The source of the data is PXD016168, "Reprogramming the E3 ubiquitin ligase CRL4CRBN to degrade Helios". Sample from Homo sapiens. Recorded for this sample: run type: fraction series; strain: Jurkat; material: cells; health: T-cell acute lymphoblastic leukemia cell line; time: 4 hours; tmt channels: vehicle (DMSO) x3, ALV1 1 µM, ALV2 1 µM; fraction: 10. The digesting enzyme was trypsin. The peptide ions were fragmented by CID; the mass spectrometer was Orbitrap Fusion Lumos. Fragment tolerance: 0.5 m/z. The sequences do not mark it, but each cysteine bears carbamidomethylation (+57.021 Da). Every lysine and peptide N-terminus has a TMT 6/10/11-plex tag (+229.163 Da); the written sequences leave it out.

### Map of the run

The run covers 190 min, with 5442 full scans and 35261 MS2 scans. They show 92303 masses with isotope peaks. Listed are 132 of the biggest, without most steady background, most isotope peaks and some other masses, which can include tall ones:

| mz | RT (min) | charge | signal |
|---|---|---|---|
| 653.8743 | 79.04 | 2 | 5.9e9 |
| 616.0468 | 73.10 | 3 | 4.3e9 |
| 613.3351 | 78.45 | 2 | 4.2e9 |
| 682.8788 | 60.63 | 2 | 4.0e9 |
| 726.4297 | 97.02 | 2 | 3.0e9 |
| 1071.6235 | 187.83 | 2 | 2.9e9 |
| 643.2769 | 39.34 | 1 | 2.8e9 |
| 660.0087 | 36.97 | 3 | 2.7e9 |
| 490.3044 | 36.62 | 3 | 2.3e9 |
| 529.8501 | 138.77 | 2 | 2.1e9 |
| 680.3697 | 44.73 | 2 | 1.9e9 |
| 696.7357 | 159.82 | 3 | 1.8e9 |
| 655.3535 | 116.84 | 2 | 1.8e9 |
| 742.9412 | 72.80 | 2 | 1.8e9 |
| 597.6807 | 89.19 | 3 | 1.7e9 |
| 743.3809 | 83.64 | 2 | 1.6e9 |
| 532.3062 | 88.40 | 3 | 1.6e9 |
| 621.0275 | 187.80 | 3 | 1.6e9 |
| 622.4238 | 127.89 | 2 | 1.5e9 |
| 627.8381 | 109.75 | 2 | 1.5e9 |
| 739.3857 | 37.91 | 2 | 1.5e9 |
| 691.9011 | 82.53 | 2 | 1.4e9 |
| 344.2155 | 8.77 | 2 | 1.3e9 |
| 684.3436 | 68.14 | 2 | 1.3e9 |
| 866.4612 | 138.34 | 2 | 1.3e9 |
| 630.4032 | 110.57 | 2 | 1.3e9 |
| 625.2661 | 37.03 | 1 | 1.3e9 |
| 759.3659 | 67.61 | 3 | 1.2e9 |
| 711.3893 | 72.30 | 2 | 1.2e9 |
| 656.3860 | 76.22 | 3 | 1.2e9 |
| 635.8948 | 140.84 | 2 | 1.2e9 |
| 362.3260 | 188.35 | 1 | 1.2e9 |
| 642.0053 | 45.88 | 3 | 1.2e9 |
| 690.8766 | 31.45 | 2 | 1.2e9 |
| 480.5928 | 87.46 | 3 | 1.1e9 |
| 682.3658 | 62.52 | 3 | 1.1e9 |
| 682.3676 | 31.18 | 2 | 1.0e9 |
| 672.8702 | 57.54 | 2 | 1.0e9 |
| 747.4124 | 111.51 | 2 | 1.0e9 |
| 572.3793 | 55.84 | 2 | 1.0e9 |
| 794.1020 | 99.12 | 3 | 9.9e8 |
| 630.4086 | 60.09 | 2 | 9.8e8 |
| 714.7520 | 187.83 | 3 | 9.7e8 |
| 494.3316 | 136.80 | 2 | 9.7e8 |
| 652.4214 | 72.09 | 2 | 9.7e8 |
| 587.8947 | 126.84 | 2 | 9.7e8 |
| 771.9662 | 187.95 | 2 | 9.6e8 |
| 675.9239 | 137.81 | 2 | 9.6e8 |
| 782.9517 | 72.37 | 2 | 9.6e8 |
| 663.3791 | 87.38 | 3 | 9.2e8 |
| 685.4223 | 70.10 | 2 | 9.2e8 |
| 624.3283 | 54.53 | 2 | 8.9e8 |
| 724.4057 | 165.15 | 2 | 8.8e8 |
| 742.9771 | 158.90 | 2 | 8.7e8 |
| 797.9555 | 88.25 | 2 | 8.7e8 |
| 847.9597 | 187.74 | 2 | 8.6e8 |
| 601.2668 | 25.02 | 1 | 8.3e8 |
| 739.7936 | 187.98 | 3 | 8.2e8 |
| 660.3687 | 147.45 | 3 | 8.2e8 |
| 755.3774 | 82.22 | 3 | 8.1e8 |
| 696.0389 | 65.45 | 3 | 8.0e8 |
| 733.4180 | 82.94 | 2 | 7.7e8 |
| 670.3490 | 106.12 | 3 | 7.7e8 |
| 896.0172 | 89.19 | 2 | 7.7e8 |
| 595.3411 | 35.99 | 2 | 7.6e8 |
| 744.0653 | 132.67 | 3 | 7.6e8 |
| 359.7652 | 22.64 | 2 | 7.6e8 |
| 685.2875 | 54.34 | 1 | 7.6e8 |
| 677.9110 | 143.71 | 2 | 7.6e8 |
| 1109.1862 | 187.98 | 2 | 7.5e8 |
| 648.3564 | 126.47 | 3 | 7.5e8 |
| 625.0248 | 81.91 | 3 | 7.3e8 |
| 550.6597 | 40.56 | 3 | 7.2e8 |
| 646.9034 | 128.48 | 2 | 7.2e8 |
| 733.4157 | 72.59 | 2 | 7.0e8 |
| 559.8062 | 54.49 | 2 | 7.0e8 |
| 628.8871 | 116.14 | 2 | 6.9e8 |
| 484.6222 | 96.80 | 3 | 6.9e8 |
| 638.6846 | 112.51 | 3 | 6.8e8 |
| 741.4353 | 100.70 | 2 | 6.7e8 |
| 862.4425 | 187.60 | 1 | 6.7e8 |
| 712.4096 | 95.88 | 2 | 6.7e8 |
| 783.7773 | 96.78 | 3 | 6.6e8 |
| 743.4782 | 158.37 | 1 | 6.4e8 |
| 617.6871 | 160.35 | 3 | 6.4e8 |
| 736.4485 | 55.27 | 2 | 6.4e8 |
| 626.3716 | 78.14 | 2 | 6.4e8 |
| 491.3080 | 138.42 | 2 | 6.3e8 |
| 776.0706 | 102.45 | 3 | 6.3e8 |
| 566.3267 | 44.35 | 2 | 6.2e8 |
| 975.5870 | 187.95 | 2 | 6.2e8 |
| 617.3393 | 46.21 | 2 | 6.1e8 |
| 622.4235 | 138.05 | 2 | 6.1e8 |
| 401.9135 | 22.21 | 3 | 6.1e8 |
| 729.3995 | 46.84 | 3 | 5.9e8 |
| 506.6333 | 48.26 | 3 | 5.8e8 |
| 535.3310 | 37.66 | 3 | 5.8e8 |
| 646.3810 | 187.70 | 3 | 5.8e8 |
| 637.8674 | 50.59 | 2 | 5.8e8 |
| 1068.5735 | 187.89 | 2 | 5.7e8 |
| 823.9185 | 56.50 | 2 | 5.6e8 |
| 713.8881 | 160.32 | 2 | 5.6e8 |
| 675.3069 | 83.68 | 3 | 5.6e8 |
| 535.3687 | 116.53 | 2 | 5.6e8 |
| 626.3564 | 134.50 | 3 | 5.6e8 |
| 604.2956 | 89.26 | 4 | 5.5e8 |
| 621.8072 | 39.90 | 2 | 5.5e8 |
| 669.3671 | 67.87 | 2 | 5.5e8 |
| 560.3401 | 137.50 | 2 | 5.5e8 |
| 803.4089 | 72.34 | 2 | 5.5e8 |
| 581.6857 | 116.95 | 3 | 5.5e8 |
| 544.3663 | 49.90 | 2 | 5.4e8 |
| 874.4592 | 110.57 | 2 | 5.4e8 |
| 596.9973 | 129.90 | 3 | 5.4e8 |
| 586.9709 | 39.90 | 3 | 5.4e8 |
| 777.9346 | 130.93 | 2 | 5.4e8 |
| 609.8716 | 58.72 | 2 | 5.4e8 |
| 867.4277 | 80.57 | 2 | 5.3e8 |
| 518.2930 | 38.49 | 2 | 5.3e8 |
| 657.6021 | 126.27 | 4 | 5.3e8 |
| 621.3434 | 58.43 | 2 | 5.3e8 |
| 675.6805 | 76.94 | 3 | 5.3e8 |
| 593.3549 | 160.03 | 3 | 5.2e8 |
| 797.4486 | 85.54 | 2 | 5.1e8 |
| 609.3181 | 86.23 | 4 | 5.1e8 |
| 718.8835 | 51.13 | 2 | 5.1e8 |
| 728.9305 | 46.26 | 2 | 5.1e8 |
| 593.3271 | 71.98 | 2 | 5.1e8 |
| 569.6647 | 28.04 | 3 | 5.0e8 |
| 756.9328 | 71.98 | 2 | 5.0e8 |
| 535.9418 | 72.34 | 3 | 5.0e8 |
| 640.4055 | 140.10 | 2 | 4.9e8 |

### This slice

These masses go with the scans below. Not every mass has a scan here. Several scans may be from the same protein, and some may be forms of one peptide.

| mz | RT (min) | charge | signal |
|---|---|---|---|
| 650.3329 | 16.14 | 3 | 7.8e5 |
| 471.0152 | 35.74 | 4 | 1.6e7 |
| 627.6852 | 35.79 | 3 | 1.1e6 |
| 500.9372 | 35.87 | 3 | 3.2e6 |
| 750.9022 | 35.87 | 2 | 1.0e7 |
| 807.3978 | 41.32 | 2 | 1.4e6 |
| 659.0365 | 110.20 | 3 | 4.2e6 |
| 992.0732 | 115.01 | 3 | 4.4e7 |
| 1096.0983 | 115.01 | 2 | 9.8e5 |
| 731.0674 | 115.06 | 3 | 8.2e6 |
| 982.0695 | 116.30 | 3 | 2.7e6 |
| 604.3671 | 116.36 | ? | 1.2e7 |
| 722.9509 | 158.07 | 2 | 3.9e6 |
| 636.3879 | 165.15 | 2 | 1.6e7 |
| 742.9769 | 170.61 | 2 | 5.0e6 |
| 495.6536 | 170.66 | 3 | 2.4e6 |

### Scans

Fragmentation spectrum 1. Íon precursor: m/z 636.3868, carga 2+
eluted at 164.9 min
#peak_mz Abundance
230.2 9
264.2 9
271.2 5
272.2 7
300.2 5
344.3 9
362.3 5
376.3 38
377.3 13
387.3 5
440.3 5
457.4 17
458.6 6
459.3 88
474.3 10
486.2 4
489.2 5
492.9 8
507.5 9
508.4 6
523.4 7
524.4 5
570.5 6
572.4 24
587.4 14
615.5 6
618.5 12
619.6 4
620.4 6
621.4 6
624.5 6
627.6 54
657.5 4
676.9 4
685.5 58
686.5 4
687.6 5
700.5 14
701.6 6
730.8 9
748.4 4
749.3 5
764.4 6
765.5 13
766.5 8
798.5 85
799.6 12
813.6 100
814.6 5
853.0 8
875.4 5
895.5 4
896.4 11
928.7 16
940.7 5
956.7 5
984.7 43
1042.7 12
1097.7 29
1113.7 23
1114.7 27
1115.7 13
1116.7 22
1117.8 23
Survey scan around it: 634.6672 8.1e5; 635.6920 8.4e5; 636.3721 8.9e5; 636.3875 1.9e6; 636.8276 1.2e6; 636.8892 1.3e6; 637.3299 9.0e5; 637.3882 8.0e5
Proposed peptide: NDLIIWIR
Certainty: high
Competing matches: none found
Explained peaks: 474.3 y3; 587.4 y4; 700.5 y5; 813.6 y6; 928.7 y7; 344.3 b1; 459.3 b2; 572.4 b3; 685.5 b4; 798.5 b5; 984.7 b6; 1097.7 b7; 271.2 y2-NH3; 457.4 y3-NH3; 570.5 y4-NH3; 657.5 a4; 956.7 a6; 627.6 parent-H2O^2; 686.5 b4 13C; 701.6 y5 13C; 799.6 b5 13C; 814.6 y6 13C

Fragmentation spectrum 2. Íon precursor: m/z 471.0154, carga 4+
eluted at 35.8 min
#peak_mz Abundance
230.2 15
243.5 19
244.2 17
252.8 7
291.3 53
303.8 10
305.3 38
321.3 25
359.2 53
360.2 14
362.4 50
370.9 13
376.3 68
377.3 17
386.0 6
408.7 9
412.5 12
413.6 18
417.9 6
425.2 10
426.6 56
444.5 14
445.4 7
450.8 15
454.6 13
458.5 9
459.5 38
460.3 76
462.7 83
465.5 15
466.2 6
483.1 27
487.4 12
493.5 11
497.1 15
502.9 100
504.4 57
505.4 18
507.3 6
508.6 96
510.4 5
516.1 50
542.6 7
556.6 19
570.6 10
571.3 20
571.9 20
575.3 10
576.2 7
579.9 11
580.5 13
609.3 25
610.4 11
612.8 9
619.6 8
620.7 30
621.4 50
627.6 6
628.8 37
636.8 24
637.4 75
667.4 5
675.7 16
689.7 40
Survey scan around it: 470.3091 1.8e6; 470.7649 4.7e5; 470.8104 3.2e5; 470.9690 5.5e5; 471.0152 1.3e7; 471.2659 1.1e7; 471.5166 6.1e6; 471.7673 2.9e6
Proposed peptide: ELHNQLFEHQK
Certainty: high
Competing matches: none found
Explained peaks: 376.3 y1; 504.4 y2; 252.8 y2^2; 386.0 y4^2; 459.5 y5^2; 516.1 y6^2; 579.9 y7^2; 636.8 y8^2; 508.6 y10^3; 359.2 b1; 609.3 b3; 305.3 b3^2; 362.4 b4^2; 426.6 b5^2; 483.1 b6^2; 556.6 b7^2; 620.7 b8^2; 689.7 b9^2; 360.2 b1 13C; 377.3 y1 13C; 505.4 y2 13C; 610.4 b3 13C

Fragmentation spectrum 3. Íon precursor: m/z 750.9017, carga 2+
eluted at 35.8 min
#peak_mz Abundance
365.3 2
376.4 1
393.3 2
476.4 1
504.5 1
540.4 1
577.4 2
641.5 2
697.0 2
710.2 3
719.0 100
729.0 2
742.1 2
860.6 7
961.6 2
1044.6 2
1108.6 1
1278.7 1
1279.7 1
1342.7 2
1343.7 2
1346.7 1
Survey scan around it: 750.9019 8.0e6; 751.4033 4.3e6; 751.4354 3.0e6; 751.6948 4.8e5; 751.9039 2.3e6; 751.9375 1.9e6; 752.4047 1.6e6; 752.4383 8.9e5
Proposed peptide: YM[+15.9949]TPMQQK
Certainty: fairly high
Competing matches: none found
Explained peaks: 376.4 y1; 504.5 y2; 860.6 y5; 961.6 y6; 393.3 b1; 641.5 b3; 365.3 a1; 742.1 parent-H2O^2

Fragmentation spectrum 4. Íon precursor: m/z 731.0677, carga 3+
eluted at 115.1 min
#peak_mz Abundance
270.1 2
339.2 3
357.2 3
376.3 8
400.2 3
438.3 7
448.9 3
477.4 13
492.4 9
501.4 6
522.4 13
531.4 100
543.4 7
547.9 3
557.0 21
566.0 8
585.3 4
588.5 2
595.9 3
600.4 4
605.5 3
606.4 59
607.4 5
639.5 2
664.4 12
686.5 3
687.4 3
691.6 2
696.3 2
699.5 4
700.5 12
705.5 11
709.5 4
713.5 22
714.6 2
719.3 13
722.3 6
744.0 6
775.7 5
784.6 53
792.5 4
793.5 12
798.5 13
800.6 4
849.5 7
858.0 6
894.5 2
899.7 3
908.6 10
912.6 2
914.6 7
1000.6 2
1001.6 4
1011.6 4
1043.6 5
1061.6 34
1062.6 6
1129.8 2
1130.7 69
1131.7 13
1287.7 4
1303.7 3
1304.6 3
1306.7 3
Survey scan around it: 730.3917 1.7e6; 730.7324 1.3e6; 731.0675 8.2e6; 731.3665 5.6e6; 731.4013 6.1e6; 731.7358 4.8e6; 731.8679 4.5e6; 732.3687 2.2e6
Proposed peptide: SLLGLSNSEPN[+0.9840]GSVETK
Certainty: high
Competing matches: none found
Explained peaks: 376.3 y1; 477.4 y2; 606.4 y3; 705.5 y4; 792.5 y5; 849.5 y6; 1061.6 y8; 531.4 y8^2; 595.9 y9^2; 696.3 y11^2; 543.4 b3; 600.4 b4; 713.5 b5; 800.6 b6; 914.6 b7; 1001.6 b8; 501.4 b8^2; 1130.7 b9; 566.0 b9^2; 700.5 b12^2; 744.0 b13^2; 793.5 b14^2; 858.0 b15^2; 908.6 b16^2; 588.5 y3-H2O; 1043.6 y8-H2O; 522.4 y8-H2O^2; 492.4 b8-H2O^2; 557.0 b9-H2O^2; 605.5 b10-H2O^2; 784.6 b14-H2O^2; 607.4 y3 13C; 714.6 b5 13C; 1062.6 y8 13C; 1131.7 b9 13C

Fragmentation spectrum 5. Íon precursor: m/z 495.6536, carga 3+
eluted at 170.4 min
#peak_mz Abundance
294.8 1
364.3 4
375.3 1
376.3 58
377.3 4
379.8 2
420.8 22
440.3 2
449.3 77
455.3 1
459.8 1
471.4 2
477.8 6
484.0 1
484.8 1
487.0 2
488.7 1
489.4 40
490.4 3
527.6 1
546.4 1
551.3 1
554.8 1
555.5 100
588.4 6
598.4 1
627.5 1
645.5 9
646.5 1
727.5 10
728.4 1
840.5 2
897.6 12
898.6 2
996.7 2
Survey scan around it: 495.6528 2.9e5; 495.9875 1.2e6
Proposed peptide: SPLAELGVLK
Certainty: high
Competing matches: none found
Explained peaks: 376.3 y1; 489.4 y2; 588.4 y3; 645.5 y4; 379.8 y5^2; 727.5 b5; 364.3 b5^2; 840.5 b6; 420.8 b6^2; 897.6 b7; 449.3 b7^2; 555.5 b9^2; 377.3 y1 13C; 490.4 y2 13C; 646.5 y4 13C; 728.4 b5 13C; 898.6 b7 13C

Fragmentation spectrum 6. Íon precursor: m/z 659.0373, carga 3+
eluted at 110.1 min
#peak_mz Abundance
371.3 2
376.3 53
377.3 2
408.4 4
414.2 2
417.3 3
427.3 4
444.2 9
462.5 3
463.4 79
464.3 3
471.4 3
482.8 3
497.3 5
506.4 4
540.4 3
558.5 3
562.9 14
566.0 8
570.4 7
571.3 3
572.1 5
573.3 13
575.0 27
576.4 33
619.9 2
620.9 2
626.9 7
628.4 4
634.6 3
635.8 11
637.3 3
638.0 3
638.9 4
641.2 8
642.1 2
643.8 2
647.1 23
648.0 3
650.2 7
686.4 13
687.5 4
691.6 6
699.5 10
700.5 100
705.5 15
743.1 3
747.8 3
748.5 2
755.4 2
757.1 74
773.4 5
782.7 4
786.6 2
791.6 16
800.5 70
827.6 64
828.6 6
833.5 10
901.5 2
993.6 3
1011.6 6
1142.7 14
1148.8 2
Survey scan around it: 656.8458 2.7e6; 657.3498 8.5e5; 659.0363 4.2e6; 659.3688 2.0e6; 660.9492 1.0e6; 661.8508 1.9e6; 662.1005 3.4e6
Proposed peptide: LQVEQPSMQELSK
Certainty: high
Competing matches: none found
Explained peaks: 376.3 y1; 463.4 y2; 576.4 y3; 705.5 y4; 833.5 y5; 417.3 y5^2; 482.8 y6^2; 1148.8 y8; 575.0 y8^2; 638.9 y9^2; 471.4 b2; 570.4 b3; 699.5 b4; 827.6 b5; 1011.6 b7; 506.4 b7^2; 1142.7 b8; 635.8 b9^2; 700.5 b10^2; 757.1 b11^2; 800.5 b12^2; 558.5 y3-H2O; 566.0 y8-H2O^2; 993.6 b7-H2O; 562.9 b8-H2O^2; 791.6 b12-H2O^2; 377.3 y1 13C; 464.3 y2 13C; 571.3 b3 13C; 828.6 b5 13C

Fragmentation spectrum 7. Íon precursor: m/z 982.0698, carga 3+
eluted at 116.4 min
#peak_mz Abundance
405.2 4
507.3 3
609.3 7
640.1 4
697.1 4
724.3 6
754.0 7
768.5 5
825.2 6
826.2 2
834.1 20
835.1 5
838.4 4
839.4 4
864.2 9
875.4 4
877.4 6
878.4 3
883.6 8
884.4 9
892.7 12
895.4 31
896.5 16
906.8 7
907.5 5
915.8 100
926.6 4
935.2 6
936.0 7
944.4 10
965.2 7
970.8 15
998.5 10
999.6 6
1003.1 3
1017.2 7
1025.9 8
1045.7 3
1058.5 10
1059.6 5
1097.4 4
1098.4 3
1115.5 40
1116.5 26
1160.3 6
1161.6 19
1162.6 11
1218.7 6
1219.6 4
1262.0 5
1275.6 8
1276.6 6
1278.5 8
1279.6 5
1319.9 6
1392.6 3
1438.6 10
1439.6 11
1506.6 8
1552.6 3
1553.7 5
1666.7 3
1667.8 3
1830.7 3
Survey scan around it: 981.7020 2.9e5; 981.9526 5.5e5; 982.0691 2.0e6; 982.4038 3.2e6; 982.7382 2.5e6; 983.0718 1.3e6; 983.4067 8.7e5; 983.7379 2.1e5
Proposed peptide: GGYGGFDDYGGYNNYGYGNDGFDDR
Certainty: high
Competing matches: none found
Explained peaks: 405.2 y3; 609.3 y5; 724.3 y6; 838.4 y7; 895.4 y8; 1058.5 y9; 1115.5 y10; 1278.5 y11; 1392.6 y12; 697.1 y12^2; 1506.6 y13; 754.0 y13^2; 864.2 y15^2; 892.7 y16^2; 507.3 b3; 768.5 b6; 998.5 b8; 1161.6 b9; 1218.7 b10; 1275.6 b11; 1438.6 b12; 1552.6 b13; 1666.7 b14; 834.1 b14^2; 915.8 b15^2; 944.4 b16^2; 1025.9 b17^2; 877.4 y8-H2O; 1097.4 y10-H2O; 883.6 b7 or y16-H2O^2; 896.5 y8 13C; 999.6 b8 13C; 1059.6 y9 13C; 1116.5 y10 13C; 1276.6 b11 13C; 1279.6 y11 13C; 1439.6 b12 13C; 1667.8 b14 13C

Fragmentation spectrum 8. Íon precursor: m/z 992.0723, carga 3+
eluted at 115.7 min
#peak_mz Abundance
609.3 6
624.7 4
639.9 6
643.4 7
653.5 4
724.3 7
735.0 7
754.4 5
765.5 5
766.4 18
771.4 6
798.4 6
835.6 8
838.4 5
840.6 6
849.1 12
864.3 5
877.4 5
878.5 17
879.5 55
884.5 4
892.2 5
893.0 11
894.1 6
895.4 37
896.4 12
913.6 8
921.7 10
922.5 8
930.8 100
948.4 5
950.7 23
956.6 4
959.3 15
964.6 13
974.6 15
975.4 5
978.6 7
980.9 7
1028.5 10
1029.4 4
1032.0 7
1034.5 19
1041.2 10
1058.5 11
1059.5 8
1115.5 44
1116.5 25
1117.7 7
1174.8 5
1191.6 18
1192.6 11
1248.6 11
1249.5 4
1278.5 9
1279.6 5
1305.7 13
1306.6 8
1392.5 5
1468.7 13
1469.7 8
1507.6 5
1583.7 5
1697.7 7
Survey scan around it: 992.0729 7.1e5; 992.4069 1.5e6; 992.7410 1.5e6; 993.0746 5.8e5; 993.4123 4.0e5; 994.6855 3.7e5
Proposed peptide: GSYGGFDDYGGYNNYGYGNDGFDDR
Certainty: high
Competing matches: none found
Explained peaks: 609.3 y5; 724.3 y6; 838.4 y7; 895.4 y8; 1058.5 y9; 1115.5 y10; 1278.5 y11; 639.9 y11^2; 835.6 y14^2; 798.4 b6; 913.6 b7; 1028.5 b8; 1191.6 b9; 1248.6 b10; 1305.7 b11; 1468.7 b12; 735.0 b12^2; 849.1 b14^2; 930.8 b15^2; 959.3 b16^2; 877.4 y8-H2O; 878.5 y8-NH3; 921.7 b15-H2O^2; 896.4 y8 13C; 1029.4 b8 13C; 1059.5 y9 13C; 1116.5 y10 13C; 1192.6 b9 13C; 1249.5 b10 13C; 1279.6 y11 13C; 1306.6 b11 13C; 1469.7 b12 13C

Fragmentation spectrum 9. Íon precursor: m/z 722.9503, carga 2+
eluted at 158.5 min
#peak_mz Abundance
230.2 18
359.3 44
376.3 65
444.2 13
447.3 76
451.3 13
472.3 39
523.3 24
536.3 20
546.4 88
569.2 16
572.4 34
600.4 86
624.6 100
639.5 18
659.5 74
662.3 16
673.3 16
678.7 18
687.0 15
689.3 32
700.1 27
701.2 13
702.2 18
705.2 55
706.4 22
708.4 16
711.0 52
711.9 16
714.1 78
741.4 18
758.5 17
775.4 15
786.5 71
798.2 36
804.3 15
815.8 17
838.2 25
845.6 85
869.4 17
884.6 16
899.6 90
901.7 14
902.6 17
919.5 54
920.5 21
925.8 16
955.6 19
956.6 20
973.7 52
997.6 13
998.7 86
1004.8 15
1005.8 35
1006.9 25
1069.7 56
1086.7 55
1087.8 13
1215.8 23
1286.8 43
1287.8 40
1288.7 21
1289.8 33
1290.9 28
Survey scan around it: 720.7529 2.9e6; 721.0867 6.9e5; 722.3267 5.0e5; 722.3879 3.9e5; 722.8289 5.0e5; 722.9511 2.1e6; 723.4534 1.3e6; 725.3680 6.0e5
Proposed peptide: ELQWLVAK
Certainty: high
Competing matches: none found
Explained peaks: 376.3 y1; 447.3 y2; 546.4 y3; 659.5 y4; 845.6 y5; 973.7 y6; 1086.7 y7; 359.3 b1; 472.3 b2; 600.4 b3; 786.5 b4; 899.6 b5; 998.7 b6; 1069.7 b7; 955.6 y6-H2O; 956.6 y6-NH3; 444.2 a2; 572.4 a3; 758.5 a4; 714.1 parent-H2O^2; 1087.8 y7 13C

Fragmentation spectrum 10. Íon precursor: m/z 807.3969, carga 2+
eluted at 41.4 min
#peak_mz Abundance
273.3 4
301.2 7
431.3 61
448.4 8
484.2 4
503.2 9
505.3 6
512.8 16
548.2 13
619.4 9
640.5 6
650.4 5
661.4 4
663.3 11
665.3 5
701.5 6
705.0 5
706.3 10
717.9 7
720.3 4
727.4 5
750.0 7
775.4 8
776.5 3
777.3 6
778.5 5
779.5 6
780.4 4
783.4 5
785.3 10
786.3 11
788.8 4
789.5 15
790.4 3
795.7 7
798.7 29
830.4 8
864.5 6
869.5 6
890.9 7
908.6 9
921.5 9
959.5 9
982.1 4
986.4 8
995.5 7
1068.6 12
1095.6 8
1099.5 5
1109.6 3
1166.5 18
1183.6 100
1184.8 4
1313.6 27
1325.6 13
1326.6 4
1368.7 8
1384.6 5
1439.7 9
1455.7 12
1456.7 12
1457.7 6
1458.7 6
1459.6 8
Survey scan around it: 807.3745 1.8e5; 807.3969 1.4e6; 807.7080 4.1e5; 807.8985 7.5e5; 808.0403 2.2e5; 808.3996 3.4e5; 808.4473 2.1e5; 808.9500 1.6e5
Proposed peptide: AFGNSTGGFDGQAR
Certainty: high
Competing matches: none found
Explained peaks: 431.3 y4; 908.6 y9; 995.5 y10; 1109.6 y11; 1166.5 y12; 1313.6 y13; 301.2 b1; 448.4 b2; 505.3 b3; 619.4 b4; 706.3 b5; 864.5 b7; 921.5 b8; 1068.6 b9; 1183.6 b10; 1368.7 b12; 1439.7 b13; 789.5 b6-H2O; 273.3 a1; 779.5 a6; 798.7 parent-H2O^2; 1184.8 b10 13C

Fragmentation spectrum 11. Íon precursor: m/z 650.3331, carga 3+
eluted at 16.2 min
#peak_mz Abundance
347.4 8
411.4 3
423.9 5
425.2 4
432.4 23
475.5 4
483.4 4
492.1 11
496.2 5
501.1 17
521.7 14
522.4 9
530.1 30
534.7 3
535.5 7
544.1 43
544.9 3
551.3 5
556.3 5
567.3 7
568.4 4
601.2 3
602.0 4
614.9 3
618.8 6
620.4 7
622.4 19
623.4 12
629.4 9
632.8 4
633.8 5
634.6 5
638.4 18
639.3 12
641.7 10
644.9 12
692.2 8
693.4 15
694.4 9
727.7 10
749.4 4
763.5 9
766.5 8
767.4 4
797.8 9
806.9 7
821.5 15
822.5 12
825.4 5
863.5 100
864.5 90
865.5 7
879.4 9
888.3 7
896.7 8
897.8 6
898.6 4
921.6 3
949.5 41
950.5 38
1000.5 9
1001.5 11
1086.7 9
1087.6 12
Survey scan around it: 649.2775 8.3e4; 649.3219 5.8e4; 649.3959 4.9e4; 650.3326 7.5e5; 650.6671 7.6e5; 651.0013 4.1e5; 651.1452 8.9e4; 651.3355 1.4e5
Proposed peptide: ASYAAQQHPQAAASYR
Certainty: high
Competing matches: none found
Explained peaks: 425.2 y3; 567.3 y5; 638.4 y6; 766.5 y7; 863.5 y8; 432.4 y8^2; 1000.5 y9; 501.1 y9^2; 521.7 y14^3; 551.3 b3; 622.4 b4; 693.4 b5; 347.4 b5^2; 821.5 b6; 949.5 b7; 1086.7 b8; 544.1 b8^2; 727.7 b12^2; 749.4 y7-NH3; 921.6 a7; 767.4 y7 13C

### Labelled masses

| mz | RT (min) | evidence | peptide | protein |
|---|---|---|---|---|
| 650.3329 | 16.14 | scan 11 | ASYAAQQHPQAAASYR | RBM14 |
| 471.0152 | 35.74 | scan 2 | ELHNQLFEHQK | ERCC6L |
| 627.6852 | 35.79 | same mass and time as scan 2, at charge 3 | ELHNQLFEHQK | ERCC6L |
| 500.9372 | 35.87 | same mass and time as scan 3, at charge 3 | YM[+15.9949]TPMQQK | PBRM1 |
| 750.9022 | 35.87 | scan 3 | YM[+15.9949]TPMQQK | PBRM1 |
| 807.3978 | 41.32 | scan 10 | AFGNSTGGFDGQAR | RBM14 |
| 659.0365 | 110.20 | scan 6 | LQVEQPSMQELSK | SYNE1 |
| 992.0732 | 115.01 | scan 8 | GSYGGFDDYGGYNNYGYGNDGFDDR | a variant or close relative of HNRNPH3 |
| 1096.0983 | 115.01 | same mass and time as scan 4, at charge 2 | SLLGLSNSEPN[+0.9840]GSVETK | STRN3 |
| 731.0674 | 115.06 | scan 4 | SLLGLSNSEPN[+0.9840]GSVETK | STRN3 |
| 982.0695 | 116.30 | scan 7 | GGYGGFDDYGGYNNYGYGNDGFDDR | HNRNPH3 |
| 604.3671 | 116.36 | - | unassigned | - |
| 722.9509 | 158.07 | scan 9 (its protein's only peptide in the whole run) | ELQWLVAK | UNC13D (rests on one peptide) |
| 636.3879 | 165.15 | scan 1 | NDLIIWIR | ERCC6L |
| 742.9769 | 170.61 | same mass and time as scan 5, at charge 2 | SPLAELGVLK | ERCC6L |
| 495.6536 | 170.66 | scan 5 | SPLAELGVLK | ERCC6L |

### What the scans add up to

- Scans 1, 2 and 5: 3 peptides of DNA excision repair protein ERCC-6-like (ERCC6L, Q2NKX8). These scans cover residues 91-101, 365-372 and 399-408 of its 1250 residues.
- Scans 7 and 8: 2 peptides of Heterogeneous nuclear ribonucleoprotein H3 (HNRNPH3, P31942) or of its close relatives.
- Scans 10 and 11: 2 peptides of RNA-binding protein 14 (RBM14, Q96PK6). These scans cover residues 190-203 and 526-541 of its 669 residues.